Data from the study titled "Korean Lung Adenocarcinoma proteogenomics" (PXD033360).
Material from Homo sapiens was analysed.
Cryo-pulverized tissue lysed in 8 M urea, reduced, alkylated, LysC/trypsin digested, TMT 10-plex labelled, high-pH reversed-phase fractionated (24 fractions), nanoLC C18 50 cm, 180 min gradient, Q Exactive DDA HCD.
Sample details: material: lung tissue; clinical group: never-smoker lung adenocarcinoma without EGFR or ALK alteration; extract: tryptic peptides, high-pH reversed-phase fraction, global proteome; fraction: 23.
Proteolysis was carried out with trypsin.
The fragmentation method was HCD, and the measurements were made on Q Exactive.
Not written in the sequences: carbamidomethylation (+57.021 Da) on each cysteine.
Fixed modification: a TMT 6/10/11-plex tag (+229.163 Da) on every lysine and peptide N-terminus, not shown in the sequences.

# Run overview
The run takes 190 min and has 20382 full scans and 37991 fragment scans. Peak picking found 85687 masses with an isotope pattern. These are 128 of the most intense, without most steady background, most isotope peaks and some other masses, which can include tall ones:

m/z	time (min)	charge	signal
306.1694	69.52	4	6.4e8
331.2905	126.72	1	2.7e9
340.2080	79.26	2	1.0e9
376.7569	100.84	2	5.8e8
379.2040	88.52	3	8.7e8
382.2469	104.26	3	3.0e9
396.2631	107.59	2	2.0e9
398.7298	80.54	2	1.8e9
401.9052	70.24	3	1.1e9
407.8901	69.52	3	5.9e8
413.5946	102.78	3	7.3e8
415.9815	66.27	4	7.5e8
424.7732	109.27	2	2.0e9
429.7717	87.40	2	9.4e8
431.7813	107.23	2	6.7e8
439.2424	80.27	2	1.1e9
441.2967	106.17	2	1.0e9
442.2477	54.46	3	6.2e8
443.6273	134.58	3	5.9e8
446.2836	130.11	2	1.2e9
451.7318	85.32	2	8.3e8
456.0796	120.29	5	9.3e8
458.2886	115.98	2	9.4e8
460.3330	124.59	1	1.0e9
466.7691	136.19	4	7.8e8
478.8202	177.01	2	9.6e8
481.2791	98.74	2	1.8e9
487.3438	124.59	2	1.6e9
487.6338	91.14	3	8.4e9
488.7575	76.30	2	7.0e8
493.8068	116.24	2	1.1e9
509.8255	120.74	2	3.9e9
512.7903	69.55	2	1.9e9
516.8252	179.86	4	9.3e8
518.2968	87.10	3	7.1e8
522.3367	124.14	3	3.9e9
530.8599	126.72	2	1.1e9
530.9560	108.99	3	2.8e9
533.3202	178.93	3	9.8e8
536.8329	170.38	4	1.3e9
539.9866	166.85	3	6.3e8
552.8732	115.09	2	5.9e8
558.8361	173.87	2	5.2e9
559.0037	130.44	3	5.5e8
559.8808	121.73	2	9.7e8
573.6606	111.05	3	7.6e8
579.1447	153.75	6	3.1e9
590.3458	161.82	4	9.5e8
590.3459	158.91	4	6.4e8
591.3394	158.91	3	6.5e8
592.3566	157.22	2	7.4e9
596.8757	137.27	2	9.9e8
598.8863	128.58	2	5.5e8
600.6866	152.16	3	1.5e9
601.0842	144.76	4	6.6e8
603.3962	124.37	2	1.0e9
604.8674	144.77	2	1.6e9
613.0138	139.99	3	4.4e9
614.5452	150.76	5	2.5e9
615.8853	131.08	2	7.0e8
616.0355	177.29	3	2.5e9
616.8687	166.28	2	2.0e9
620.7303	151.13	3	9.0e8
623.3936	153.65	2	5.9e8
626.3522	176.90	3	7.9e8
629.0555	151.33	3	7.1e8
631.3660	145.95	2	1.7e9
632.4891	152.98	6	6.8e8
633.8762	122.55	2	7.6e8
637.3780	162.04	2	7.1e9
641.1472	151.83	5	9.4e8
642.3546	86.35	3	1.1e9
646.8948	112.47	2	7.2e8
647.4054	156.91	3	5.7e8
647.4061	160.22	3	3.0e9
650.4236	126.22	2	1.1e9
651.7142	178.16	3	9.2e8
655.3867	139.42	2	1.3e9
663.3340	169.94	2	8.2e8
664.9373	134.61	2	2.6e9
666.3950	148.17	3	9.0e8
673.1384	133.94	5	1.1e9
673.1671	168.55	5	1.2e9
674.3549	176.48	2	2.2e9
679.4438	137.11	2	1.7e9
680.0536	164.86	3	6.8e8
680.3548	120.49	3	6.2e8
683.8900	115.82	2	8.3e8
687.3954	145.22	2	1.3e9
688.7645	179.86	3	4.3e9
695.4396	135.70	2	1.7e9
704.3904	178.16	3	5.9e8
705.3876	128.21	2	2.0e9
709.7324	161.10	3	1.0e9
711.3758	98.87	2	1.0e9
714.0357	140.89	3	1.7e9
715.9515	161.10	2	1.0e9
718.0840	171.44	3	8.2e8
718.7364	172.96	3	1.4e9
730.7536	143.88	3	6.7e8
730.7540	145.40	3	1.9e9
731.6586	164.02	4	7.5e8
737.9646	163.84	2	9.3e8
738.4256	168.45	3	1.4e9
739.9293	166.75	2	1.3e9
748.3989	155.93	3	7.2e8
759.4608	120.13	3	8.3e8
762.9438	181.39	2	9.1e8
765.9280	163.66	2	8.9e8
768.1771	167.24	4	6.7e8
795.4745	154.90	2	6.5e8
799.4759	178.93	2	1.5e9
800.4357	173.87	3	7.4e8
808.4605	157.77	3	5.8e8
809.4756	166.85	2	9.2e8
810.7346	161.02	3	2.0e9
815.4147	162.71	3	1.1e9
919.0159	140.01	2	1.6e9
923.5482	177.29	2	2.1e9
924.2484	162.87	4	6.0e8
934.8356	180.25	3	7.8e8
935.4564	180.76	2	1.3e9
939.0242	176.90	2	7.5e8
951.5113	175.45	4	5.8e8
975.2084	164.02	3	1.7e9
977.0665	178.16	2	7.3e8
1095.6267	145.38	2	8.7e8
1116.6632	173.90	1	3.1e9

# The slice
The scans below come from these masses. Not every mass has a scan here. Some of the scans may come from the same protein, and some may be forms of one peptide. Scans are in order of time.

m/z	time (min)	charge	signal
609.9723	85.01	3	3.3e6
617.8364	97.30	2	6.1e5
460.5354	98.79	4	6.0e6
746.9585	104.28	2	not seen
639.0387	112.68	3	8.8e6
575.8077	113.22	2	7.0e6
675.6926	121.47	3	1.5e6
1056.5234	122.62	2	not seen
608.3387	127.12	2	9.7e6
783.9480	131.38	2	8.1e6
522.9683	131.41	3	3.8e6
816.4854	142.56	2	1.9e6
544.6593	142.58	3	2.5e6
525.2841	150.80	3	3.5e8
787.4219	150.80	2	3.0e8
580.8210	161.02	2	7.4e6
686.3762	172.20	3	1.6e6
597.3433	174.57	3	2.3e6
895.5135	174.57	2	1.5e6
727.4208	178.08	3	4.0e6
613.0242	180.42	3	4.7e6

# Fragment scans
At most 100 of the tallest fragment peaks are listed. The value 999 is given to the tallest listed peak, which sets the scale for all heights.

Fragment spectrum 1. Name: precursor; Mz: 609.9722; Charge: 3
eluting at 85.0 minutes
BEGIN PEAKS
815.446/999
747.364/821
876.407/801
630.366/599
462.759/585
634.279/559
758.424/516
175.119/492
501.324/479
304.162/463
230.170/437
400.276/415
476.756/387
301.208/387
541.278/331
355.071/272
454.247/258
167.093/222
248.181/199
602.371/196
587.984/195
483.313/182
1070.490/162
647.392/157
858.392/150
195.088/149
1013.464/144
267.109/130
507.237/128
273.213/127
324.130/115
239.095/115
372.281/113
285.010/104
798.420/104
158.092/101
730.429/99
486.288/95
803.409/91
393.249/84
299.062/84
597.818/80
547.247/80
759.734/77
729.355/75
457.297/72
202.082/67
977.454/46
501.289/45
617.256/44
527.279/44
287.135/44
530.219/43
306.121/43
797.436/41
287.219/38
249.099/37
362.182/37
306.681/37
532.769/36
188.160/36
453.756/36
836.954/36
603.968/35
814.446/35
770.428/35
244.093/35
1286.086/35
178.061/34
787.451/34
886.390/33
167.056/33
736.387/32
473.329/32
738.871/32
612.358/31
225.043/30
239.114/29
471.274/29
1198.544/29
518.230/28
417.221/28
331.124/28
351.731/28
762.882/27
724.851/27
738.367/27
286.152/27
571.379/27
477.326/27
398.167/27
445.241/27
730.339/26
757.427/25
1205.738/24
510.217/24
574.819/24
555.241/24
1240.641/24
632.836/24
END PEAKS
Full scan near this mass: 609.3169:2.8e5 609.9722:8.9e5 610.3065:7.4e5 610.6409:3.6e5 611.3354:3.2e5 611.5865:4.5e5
Call: AVTEQGHELSNEER 0.99
Labelled peaks:
158.092  y1-NH3
167.093  int(GH-CO)
175.119  y1
195.088  int(GH)
202.082  int(SN)
230.170  tag ion
239.114  int(HE-CO)
244.093  int(NE)
249.099  int(HE-H2O)
267.109  int(HE)
273.213  a1
286.152  y2-H2O
287.135  y2-NH3
301.208  b1
304.162  y2
306.121  int(GHE-H2O)
324.130  int(GHE)
331.124  int(SNE)
372.281  a2
400.276  b2
473.329  a3
476.756  b7 2+
483.313  b3-H2O
501.324  b3
507.237  y8 2+
530.219  y4-NH3
532.769  b8-NH3 2+
541.278  b8 2+
547.247  y4
597.818  b9 2+
602.371  a4
603.968  precursor-H2O 3+
612.358  b4-H2O
617.256  y5-NH3
630.366  b4
634.279  y5
729.355  y6-H2O
730.339  y6-NH3
730.429  a5
747.364  y6
758.424  b5
762.882  b12 2+
787.451  a6
797.436  b6-H2O
798.420  b6-NH3
815.446  b6
858.392  y7-H2O
876.407  y7
1013.464  y8
1070.490  y9
1198.544  y10

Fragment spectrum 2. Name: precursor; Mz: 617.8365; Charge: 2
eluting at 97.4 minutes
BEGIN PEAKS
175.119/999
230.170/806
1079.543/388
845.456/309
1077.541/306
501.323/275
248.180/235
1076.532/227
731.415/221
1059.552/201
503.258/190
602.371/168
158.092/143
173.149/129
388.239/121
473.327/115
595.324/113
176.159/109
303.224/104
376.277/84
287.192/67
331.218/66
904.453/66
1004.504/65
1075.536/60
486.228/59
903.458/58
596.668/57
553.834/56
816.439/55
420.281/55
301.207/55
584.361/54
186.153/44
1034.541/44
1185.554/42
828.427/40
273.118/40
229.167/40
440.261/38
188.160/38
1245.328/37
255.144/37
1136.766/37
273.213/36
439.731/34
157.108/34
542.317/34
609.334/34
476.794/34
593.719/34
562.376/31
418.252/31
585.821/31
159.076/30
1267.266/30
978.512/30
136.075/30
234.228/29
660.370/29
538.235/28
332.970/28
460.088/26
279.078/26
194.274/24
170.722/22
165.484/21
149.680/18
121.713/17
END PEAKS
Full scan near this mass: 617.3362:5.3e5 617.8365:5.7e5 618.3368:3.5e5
Call: TGLTENVDR via the M+1 peak 0.99
Labelled peaks:
157.108  y1-H2O
158.092  y1-NH3
175.119  y1
230.170  tag ion
273.118  y2-NH3
303.224  a1
331.218  b1
388.239  b2
473.327  a3
486.228  y4-NH3
501.323  b3
503.258  y4
584.361  b4-H2O
602.371  b4
731.415  b5
828.427  b6-NH3
845.456  b6
903.458  y8
1059.552  b8

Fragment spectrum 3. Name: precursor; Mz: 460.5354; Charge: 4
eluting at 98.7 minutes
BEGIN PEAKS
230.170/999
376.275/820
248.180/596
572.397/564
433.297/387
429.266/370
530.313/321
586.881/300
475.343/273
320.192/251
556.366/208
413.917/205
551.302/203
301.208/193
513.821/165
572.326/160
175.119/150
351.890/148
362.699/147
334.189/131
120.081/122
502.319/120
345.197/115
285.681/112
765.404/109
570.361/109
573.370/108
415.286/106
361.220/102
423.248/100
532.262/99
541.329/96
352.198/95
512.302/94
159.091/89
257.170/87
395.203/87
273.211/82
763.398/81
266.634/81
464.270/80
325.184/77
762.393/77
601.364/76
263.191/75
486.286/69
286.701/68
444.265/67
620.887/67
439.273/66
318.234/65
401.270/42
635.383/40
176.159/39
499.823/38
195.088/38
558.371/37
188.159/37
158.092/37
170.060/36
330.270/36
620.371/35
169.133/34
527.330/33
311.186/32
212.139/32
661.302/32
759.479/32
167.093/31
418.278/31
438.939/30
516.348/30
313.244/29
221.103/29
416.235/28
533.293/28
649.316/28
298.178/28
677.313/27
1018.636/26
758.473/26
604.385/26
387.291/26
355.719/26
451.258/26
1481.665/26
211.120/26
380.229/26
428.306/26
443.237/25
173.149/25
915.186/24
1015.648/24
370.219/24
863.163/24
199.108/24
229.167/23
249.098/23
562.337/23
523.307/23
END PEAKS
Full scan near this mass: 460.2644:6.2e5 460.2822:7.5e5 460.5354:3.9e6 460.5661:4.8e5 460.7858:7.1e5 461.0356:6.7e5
Call: AQTHGKWPVK 0.99
Labelled peaks:
159.091  imm(W)
230.170  tag ion
273.211  a1
286.701  y3 2+
301.208  b1
325.184  b4-H2O 2+
334.189  b4 2+
361.220  b6 3+
362.699  b5 2+
376.275  y1
401.270  a2
423.248  b7 3+
429.266  b2
475.343  y2
502.319  a3
512.302  b3-H2O
530.313  b3
541.329  b6 2+
558.371  y5 2+
572.397  y3
586.881  y6 2+
601.364  int(GKW)
758.473  y4

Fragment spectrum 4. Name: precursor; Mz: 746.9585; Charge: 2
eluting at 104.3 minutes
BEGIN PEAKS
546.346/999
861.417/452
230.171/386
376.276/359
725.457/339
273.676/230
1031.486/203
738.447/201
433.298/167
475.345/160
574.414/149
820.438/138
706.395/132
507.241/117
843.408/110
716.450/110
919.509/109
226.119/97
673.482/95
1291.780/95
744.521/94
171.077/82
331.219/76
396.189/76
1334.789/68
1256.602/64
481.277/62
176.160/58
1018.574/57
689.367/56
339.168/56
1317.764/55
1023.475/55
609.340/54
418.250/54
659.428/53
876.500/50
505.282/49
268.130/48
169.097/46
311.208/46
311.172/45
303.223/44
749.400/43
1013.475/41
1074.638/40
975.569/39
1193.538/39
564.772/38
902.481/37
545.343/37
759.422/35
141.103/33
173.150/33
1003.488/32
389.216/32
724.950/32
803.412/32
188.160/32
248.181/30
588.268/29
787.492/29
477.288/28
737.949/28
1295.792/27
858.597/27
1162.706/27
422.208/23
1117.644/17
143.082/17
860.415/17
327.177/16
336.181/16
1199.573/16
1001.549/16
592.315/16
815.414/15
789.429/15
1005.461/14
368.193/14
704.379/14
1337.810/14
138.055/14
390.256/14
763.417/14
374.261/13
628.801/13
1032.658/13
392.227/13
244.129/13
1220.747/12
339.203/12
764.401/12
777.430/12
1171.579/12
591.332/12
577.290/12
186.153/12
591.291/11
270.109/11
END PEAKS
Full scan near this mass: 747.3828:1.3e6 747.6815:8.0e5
Call: TSSSR(cit)AVVVK 0.85
Labelled peaks:
230.171  tag ion
303.223  a1
331.219  b1
376.276  y1
390.256  a2
418.250  b2
475.345  y2
477.288  a3
505.282  b3
574.414  y3
592.315  b4
673.482  y4
737.949  precursor-H2O 2+
738.447  precursor-NH3 2+
744.521  y5
749.400  b5
803.412  b6-NH3
820.438  b6
902.481  b7-NH3
919.509  b7
1001.549  b8-NH3
1018.574  b8
1117.644  b9
1162.706  y9

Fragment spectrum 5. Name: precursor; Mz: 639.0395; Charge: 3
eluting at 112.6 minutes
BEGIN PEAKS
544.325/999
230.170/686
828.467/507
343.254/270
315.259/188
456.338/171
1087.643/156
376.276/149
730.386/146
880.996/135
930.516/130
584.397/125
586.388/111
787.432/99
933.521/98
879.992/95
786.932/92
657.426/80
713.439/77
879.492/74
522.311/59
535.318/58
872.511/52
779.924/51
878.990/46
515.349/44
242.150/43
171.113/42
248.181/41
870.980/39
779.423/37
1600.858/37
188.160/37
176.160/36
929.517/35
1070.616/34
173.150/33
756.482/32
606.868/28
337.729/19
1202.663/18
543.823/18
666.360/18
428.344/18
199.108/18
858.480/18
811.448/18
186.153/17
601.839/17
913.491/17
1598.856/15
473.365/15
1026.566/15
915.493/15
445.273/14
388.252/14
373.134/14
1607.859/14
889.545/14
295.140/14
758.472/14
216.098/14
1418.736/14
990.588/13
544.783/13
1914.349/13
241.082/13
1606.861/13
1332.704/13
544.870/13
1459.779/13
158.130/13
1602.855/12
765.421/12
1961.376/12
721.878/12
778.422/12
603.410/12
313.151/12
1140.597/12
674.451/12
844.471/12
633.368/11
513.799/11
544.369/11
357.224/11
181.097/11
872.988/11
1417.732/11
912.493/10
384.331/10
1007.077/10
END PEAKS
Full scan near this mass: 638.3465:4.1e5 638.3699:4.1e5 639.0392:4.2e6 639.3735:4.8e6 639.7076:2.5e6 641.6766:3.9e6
Call: ILQEDPTNTAARK 0.99
Labelled peaks:
171.113  int(PT-CO)
181.097  int(PT-H2O)
199.108  int(PT)
216.098  int(TN)
230.170  tag ion
242.150  int(LQ)
295.140  int(PTN-H2O)
313.151  int(PTN)
315.259  a1
337.729  y4 2+
343.254  b1
373.134  int(QED)
376.276  y1
388.252  y5 2+
428.344  a2
445.273  y6 2+
456.338  b2
515.349  y2-NH3
535.318  y8-H2O 2+
544.325  y8 2+
584.397  b3
586.388  y3-NH3
601.839  y9 2+
603.410  y3
633.368  precursor-NH3 3+
657.426  y4-NH3
666.360  y10 2+
674.451  y4
713.439  b4
721.878  y11-NH3 2+
730.386  y11 2+
758.472  y5-NH3
778.422  y12-NH3 2+
786.932  y12 2+
787.432  y12 2+ 13C
828.467  b5
872.511  y6-NH3
889.545  y6
990.588  y7
1026.566  b7
1070.616  y8-NH3
1087.643  y8
1202.663  y9
1459.779  y11

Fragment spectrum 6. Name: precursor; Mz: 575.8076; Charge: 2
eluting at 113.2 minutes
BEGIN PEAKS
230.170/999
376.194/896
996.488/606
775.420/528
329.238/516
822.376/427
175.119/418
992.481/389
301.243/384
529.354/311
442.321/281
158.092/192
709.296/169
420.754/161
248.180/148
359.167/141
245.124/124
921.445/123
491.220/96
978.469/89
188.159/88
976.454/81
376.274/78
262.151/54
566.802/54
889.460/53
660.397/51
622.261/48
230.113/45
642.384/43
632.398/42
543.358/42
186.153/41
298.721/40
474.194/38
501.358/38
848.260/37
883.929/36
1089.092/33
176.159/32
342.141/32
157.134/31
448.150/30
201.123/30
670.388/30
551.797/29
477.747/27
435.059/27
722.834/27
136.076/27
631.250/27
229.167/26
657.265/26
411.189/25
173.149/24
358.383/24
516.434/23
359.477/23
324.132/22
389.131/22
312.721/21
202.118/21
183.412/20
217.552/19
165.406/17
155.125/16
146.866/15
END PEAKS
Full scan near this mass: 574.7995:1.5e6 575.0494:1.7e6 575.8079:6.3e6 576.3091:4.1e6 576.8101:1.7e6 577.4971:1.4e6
Call: VLSMDNSR 0.99
Labelled peaks:
158.092  y1-NH3
175.119  y1
201.123  int(LS)
230.170  tag ion
245.124  y2-NH3
262.151  y2
301.243  a1
329.238  b1
359.167  y3-NH3
376.194  y3
442.321  b2
448.150  int(SMDN)
474.194  y4-NH3
491.220  y4
501.358  a3
529.354  b3
566.802  precursor-H2O 2+
622.261  y5
632.398  a4
642.384  b4-H2O
660.397  b4
709.296  y6
775.420  b5
822.376  y7
889.460  b6

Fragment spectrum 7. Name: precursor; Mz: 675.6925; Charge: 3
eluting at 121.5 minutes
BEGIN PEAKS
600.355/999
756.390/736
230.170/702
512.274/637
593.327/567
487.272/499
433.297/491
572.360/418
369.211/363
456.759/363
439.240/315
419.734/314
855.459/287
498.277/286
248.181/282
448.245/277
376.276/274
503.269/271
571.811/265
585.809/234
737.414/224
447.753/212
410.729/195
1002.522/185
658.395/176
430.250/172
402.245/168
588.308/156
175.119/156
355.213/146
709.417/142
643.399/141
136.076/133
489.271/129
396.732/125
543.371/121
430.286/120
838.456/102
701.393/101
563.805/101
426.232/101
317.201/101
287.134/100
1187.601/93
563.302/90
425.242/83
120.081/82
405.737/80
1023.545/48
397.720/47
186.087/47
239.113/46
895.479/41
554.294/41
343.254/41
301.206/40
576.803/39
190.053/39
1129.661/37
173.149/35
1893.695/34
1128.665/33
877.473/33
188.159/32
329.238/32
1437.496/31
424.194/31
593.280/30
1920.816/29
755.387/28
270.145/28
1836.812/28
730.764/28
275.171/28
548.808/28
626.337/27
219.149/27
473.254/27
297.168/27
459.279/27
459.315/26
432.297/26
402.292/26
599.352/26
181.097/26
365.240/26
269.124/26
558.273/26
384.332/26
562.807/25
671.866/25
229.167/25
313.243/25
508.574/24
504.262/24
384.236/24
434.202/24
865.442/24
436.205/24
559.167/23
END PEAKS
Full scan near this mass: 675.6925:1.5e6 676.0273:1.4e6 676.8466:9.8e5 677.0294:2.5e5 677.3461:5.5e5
Call: AEGIHTGQFVYCGK 0.99
Labelled peaks:
120.081  imm(F)
136.076  imm(Y)
186.087  int(GQ)
230.170  tag ion
239.113  int(HT)
269.124  int(TGQ-H2O)
287.134  int(TGQ)
297.168  y3 2+
301.206  b1
369.211  b5 2+
376.276  y1
410.729  b6-H2O 2+
419.734  b6 2+
424.194  int(HTGQ)
430.250  b2
433.297  y2
434.202  int(TGQF)
439.240  b7-H2O 2+
448.245  b7 2+
459.279  a3
487.272  b3
503.269  b8-H2O 2+
512.274  b8 2+
572.360  a4
576.803  b9-H2O 2+
585.809  b9 2+
593.327  y3
600.355  b4
626.337  b10-H2O 2+
709.417  a5
737.414  b5
756.390  y4
838.456  b6
855.459  y5
877.473  b7-H2O
895.479  b7
1002.522  y6
1023.545  b8
1187.601  y8

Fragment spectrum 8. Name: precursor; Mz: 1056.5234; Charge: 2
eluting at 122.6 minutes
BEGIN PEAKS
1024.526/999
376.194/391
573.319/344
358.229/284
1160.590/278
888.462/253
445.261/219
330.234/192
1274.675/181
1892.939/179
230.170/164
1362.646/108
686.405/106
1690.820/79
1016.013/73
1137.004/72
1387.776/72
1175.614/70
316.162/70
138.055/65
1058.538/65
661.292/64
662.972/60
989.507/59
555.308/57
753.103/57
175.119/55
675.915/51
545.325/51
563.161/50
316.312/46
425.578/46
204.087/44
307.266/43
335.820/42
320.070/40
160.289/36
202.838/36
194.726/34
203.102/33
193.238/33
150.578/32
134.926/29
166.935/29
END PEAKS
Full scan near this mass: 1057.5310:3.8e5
Call: QSQISDTSVVLSM(ox)DNSR 0.99
Labelled peaks:
175.119  y1
230.170  tag ion
330.234  a1
358.229  b1
376.194  y3
445.261  b2
545.325  a3
555.308  b3-H2O
573.319  b3
661.292  y6-CH4SO
686.405  b4
888.462  b6
989.507  b7
1024.526  precursor-CH4SO 2+
1058.538  b8-H2O
1160.590  y11-CH4SO
1175.614  b9
1274.675  b10
1362.646  y13-CH4SO
1387.776  b11
1690.820  y16-CH4SO

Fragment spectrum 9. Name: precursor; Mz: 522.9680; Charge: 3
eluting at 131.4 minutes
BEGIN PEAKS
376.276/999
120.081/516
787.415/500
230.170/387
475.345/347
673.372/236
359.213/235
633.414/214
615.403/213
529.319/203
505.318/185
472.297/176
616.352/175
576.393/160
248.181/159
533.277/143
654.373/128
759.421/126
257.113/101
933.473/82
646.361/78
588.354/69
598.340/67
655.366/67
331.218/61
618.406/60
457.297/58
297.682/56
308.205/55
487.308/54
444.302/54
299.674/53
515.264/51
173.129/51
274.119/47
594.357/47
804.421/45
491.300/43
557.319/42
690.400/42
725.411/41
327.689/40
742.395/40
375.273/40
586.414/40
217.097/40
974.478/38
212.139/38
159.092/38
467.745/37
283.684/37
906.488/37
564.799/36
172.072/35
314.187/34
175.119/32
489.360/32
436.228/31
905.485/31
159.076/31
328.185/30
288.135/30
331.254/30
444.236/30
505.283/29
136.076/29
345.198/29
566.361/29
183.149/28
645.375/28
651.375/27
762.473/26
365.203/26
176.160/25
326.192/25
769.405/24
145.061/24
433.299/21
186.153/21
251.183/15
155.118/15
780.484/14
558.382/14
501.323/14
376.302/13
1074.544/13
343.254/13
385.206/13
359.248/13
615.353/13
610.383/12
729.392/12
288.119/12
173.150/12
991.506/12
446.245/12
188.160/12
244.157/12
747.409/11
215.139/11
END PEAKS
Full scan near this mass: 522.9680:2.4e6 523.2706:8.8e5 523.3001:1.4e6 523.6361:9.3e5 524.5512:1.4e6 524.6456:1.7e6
Call: ELGSGNFGTVK 0.99
Labelled peaks:
120.081  imm(F)
145.061  int(GS)
159.076  int(GT)
172.072  int(GN)
230.170  tag ion
308.205  y4-H2O 2+
331.218  a1
359.213  b1
359.248  y1-NH3
376.276  y1
444.302  a2
472.297  b2
475.345  y2
501.323  a3
529.319  b3
558.382  y3-H2O
576.393  y3
588.354  a4
598.340  b4-H2O
615.403  y4-H2O
616.352  b4
633.414  y4
645.375  a5
655.366  b5-H2O
673.372  b5
759.421  a6
762.473  y5-H2O
769.405  b6-H2O
780.484  y5
787.415  b6
974.478  b8-NH3
991.506  b8
1074.544  b9-H2O

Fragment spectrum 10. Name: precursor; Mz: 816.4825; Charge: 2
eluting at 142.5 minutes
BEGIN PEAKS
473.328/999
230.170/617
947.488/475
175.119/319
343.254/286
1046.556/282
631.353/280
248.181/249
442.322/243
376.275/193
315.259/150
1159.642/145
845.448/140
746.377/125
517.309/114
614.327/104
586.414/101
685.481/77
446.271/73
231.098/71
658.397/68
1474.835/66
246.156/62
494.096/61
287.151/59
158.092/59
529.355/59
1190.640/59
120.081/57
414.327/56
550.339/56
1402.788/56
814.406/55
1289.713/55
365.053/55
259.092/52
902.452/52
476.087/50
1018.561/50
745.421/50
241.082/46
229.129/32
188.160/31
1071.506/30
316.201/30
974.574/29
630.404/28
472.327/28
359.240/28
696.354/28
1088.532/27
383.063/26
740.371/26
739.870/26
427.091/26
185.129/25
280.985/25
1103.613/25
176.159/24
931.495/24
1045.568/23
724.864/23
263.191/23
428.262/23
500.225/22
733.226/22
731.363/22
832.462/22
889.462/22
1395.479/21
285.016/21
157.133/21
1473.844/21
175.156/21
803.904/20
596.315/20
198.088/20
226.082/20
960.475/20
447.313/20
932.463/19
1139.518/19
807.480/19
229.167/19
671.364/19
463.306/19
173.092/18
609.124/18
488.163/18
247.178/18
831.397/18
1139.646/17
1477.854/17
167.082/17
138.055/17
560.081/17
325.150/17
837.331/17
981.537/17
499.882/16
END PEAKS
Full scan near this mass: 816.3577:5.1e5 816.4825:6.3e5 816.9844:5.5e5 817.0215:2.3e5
Call: LVSESSDVLPK 0.99
Labelled peaks:
230.170  tag ion
315.259  a1
343.254  b1
376.275  y1
414.327  a2
442.322  b2
473.328  y2
529.355  b3
586.414  y3
630.404  a4
658.397  b4
685.481  y4
807.480  precursor-H2O 2+
832.462  b6
947.488  b7
974.574  y7
1018.561  a8
1046.556  b8
1103.613  y8
1159.642  b9
1190.640  y9
1289.713  y10

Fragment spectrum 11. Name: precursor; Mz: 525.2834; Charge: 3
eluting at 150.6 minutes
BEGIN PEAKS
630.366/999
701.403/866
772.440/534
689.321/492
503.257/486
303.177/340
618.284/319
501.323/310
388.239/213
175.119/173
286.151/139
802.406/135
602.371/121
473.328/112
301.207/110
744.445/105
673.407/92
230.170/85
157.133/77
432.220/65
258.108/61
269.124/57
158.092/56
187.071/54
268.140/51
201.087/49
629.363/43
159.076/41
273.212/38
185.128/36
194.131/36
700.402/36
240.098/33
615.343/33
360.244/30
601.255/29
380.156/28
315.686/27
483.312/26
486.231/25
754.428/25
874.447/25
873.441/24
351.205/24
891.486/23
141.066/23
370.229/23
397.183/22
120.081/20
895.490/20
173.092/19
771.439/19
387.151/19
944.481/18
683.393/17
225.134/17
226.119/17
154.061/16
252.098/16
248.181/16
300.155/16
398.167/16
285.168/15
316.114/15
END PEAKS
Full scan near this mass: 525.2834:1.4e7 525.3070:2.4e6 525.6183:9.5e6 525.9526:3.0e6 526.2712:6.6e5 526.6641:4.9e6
Call: ASLEAAIADAEQR 0.99
Labelled peaks:
157.133  int(AI-CO)
158.092  y1-NH3
159.076  int(AD-CO)
173.092  int(EA-CO)
175.119  y1
185.128  int(AI)
187.071  int(AD)
201.087  int(EA)
230.170  tag ion
240.098  int(EQ-H2O)
258.108  int(EQ)
273.212  a1
285.168  y2-H2O
286.151  y2-NH3
300.155  int(IAD)
301.207  b1
303.177  y2
316.114  int(DAE)
360.244  a2
370.229  b2-H2O
387.151  int(ADAE)
388.239  b2
432.220  y3
473.328  a3
483.312  b3-H2O
486.231  y4-NH3
501.323  b3
503.257  y4
601.255  y5-NH3
602.371  a4
618.284  y5
630.366  b4
673.407  a5
683.393  b5-H2O
689.321  y6
701.403  b5
744.445  a6
754.428  b6-H2O
772.440  b6
802.406  y7
873.441  y8
874.447  y8 13C
944.481  y9

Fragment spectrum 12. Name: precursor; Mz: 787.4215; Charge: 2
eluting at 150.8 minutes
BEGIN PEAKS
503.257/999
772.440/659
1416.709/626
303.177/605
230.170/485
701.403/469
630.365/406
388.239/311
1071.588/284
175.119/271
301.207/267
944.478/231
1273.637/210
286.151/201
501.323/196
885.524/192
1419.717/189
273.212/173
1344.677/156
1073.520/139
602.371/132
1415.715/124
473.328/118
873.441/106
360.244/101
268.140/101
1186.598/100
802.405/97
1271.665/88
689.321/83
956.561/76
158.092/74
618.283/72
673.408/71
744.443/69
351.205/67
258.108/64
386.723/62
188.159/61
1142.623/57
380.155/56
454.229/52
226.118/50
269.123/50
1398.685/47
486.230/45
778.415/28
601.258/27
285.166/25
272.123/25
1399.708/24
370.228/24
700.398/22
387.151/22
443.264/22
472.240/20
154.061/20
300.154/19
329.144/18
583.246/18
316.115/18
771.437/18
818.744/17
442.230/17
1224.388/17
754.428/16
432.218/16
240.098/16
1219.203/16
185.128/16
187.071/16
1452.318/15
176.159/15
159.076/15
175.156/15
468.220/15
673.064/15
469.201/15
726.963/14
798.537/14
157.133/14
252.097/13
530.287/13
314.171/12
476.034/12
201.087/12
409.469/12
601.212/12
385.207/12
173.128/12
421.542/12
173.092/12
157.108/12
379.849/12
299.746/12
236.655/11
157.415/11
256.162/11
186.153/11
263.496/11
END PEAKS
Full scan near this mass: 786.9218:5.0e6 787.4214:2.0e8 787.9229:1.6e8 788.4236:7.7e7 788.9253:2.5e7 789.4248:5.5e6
Same neutral mass as scan 11, in a different charge state and at about the same time. The peaks in common include scan 11's y2, y3, y4, y5, y6, y7, y8 and y9.
Call: ASLEAAIADAEQR 0.99
Labelled peaks:
157.108  y1-H2O
157.133  int(AI-CO)
158.092  y1-NH3
159.076  int(AD-CO)
173.092  int(EA-CO)
175.119  y1
185.128  int(AI)
187.071  int(AD)
201.087  int(EA)
230.170  tag ion
240.098  int(EQ-H2O)
258.108  int(EQ)
272.123  int(EAA)
273.212  a1
285.166  y2-H2O
286.151  y2-NH3
300.154  int(IAD)
301.207  b1
303.177  y2
314.171  int(LEA)
316.115  int(DAE)
329.144  int(AEQ)
360.244  a2
370.228  b2-H2O
385.207  int(LEAA)
387.151  int(ADAE)
388.239  b2
432.218  y3
473.328  a3
486.230  y4-NH3
501.323  b3
503.257  y4
601.258  y5-NH3
602.371  a4
618.283  y5
630.365  b4
673.408  a5
689.321  y6
701.403  b5
744.443  a6
754.428  b6-H2O
772.440  b6
778.415  precursor-H2O 2+
802.405  y7
873.441  y8
885.524  b7
944.478  y9
956.561  b8
1071.588  b9
1073.520  y10
1142.623  b10
1186.598  y11
1271.665  b11
1273.637  y12

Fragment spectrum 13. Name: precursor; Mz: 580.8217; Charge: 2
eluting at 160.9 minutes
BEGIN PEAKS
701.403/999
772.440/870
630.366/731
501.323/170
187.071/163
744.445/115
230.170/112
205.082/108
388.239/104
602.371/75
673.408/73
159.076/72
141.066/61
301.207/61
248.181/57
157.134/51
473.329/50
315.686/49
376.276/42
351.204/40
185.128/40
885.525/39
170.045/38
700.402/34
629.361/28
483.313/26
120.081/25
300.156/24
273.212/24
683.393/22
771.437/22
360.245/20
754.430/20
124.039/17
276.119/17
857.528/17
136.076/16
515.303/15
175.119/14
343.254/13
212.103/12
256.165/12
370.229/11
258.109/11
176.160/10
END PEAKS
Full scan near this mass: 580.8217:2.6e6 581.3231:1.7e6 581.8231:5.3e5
Relative to scan 11, this peptide measures about 413.20 Da lighter. Recurring here: scan 11's b1, b2, b3, b4, b5 and b6. Shifted by that mass: scan 11's y5 to 205.082 (y2 here), y6 to 276.119 (y3 here).
Call: ASLEAAIADA 0.99
Labelled peaks:
157.134  int(AI-CO)
185.128  int(AI)
187.071  y2-H2O
205.082  y2
230.170  tag ion
256.165  int(AAI)
258.109  y3-H2O
273.212  a1
276.119  y3
300.156  int(IAD)
301.207  b1
360.245  a2
370.229  b2-H2O
388.239  b2
473.329  a3
483.313  b3-H2O
501.323  b3
602.371  a4
630.366  b4
673.408  a5
683.393  b5-H2O
701.403  b5
744.445  a6
754.430  b6-H2O
772.440  b6
857.528  a7
885.525  b7

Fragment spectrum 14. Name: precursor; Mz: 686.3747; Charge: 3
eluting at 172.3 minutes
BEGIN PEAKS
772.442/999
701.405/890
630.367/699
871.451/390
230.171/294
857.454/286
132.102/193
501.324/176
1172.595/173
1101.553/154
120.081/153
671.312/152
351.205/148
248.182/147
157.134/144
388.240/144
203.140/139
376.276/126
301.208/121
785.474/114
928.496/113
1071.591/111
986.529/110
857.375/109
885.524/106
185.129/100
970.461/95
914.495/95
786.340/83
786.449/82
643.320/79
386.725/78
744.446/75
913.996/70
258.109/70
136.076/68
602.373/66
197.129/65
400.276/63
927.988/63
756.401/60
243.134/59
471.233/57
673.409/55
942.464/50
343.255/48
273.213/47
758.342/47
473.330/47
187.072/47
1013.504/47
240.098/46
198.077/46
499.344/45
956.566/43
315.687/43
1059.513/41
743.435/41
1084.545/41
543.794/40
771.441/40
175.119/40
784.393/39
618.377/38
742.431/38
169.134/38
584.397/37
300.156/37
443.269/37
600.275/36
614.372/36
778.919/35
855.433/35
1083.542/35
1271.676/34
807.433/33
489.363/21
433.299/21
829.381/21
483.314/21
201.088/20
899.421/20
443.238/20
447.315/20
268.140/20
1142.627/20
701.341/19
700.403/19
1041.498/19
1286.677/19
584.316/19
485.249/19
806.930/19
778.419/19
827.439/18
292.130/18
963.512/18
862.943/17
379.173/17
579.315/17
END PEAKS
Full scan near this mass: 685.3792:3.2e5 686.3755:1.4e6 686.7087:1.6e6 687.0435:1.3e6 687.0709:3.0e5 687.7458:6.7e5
Against scan 12, this peptide measures about 483.27 Da heavier. The peaks in common include scan 12's b4, b5, b6, b7, b8, b9, b10 and b11. Shifted by that mass: that scan's y2 to 786.449 (y7 here), y4 to 986.529 (y9 here), y5 to 1101.553 (y10 here), y6 to 1172.595 (y11 here).
Call: ASLEAAIADAEQRGELAI 0.99
Labelled peaks:
132.102  y1
185.129  y2-H2O
187.072  int(AD)
201.088  int(EA)
203.140  y2
230.171  tag ion
240.098  int(EQ-H2O)
243.134  int(LE)
258.109  int(EQ)
273.213  a1
300.156  int(IAD)
301.208  b1
388.240  b2
471.233  int(EQRG)
473.330  a3
483.314  b3-H2O
485.249  int(AEQR)
501.324  b3
602.373  a4
630.367  b4
673.409  a5
701.405  b5
744.446  a6
772.442  b6
778.419  b13 2+
786.449  y7
806.930  b14 2+
807.433  b14 2+ 13C
862.943  b15-NH3 2+
871.451  b15 2+
885.524  b7
927.988  b16 2+
928.496  b16 2+ 13C
956.566  b8
963.512  b17 2+
986.529  y9
1071.591  b9
1083.542  y10-H2O
1084.545  y10-H2O 13C
1101.553  y10
1142.627  b10
1172.595  y11
1271.676  b11

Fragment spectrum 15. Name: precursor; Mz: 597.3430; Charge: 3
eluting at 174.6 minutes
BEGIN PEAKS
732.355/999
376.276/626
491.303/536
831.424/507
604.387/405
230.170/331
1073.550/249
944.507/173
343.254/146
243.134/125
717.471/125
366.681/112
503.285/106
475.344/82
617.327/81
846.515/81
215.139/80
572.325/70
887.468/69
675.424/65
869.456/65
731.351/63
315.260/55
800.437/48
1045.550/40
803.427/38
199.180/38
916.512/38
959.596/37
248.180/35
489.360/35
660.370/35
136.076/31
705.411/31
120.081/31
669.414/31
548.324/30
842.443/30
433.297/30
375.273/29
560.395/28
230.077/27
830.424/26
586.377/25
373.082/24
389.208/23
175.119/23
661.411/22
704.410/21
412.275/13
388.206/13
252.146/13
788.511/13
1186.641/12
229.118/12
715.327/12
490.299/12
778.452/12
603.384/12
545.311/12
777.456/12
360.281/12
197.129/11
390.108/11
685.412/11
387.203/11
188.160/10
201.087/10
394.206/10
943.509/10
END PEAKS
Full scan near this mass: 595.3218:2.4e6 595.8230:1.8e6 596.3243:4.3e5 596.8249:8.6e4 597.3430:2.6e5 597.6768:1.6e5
Call: ICNDVLELLDK 0.99
Labelled peaks:
215.139  int(LE-CO)
229.118  int(LD)
230.077  int(ND)
230.170  tag ion
243.134  int(LE)
315.260  a1
343.254  b1
376.276  y1
390.108  int(CND)
491.303  y2
503.285  b2
586.377  y3-H2O
604.387  y3
617.327  b3
715.327  b4-NH3
717.471  y4
732.355  b4
803.427  a5
831.424  b5
846.515  y5
916.512  a6
944.507  b6
959.596  y6
1045.550  a7
1073.550  b7
1186.641  b8

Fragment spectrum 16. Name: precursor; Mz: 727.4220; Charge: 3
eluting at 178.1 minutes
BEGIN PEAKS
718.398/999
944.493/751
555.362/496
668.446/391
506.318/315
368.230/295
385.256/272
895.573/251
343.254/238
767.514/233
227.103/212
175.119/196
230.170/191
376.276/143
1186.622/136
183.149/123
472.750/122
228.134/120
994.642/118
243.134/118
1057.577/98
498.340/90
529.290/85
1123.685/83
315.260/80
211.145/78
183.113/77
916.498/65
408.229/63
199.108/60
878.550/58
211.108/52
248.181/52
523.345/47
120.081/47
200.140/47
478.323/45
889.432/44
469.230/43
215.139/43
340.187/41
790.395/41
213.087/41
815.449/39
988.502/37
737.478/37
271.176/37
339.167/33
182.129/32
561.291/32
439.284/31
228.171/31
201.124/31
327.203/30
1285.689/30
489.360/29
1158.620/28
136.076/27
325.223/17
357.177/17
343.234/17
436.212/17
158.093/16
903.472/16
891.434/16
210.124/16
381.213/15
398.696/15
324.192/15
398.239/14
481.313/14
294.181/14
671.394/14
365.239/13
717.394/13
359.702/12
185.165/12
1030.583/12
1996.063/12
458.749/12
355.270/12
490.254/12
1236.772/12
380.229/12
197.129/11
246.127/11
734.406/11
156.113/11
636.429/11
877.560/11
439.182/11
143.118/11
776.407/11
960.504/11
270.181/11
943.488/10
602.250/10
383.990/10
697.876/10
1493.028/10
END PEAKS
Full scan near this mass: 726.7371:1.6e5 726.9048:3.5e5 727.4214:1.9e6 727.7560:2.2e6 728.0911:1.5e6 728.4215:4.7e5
Call: IYPDPELEVQVLGLPIR 0.99
Labelled peaks:
136.076  imm(Y)
158.093  y1-NH3
175.119  y1
183.149  int(LP-CO)
199.108  int(PE-CO)
200.140  int(VQ-CO)
211.145  int(LP)
213.087  int(PD)
215.139  int(EL-CO)
227.103  int(PE)
228.134  int(VQ)
230.170  tag ion
243.134  int(EL)
270.181  int(VLG)
271.176  y2-NH3
315.260  a1
327.203  int(VQV)
339.167  int(EVQ-H2O)
340.187  int(PEL)
343.254  b1
357.177  int(EVQ)
368.230  y3-NH3
385.256  y3
398.239  int(QVLG)
439.182  int(PDPE)
469.230  int(PELE)
478.323  a2
481.313  y4-NH3
498.340  y4
506.318  b2
555.362  y5
668.446  y6
718.398  b4
767.514  y7
815.449  b5
878.550  y8-NH3
895.573  y8
916.498  a6
944.493  b6
994.642  y9
1057.577  b7
1123.685  y10
1158.620  a8
1186.622  b8
1236.772  y11
1285.689  b9

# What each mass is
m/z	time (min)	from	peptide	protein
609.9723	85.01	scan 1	AVTEQGHELSNEER	YWHAB
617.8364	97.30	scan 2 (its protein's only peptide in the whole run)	TGLTENVDR via the M+1 peak	ZNF318 (rests on one peptide)
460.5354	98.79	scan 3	AQTHGKWPVK	SYK
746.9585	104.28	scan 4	TSSSR(cit)AVVVK	KRT8 (or a close relative)
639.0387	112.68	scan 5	ILQEDPTNTAARK	EMC2
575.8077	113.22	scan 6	VLSMDNSR	KRT8 (or a close relative)
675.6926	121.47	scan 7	AEGIHTGQFVYCGK	RPL8
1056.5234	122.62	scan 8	QSQISDTSVVLSM(ox)DNSR	KRT8 (or a close relative)
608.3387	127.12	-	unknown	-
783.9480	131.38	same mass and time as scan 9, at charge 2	ELGSGNFGTVK	SYK
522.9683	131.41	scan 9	ELGSGNFGTVK	SYK
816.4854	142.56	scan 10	LVSESSDVLPK	KRT8 (or a close relative)
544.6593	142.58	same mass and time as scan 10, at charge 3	LVSESSDVLPK	KRT8 (or a close relative)
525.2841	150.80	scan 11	ASLEAAIADAEQR	KRT8 (or a close relative)
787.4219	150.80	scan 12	ASLEAAIADAEQR	KRT8 (or a close relative)
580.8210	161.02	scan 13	ASLEAAIADA	KRT8 (or a close relative)
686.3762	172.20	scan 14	ASLEAAIADAEQRGELAI	KRT8 (or a close relative)
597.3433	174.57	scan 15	ICNDVLELLDK	YWHAB
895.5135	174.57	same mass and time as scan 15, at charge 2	ICNDVLELLDK	YWHAB
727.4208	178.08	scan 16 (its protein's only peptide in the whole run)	IYPDPELEVQVLGLPIR	TRAF4 (rests on one peptide)
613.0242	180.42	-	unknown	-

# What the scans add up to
- Scans 1 and 15: 2 peptides of 14-3-3 protein beta/alpha (YWHAB, P31946). These scans cover residues 30-43 and 95-105 of its 246 residues.
- Scans 3 and 9: 2 peptides of Tyrosine-protein kinase SYK (SYK, P43405). These scans cover residues 376-386 and 528-537 of its 635 residues.
- Scans 4, 6, 8, 10, 11, 12, 13 and 14: 7 peptides of Keratin, type II cytoskeletal 8 (KRT8, P05787). These scans cover residues 236-252, 329-346, 455-464 and 473-483 of its 483 residues. 2 of the peptides could also come from a close relative.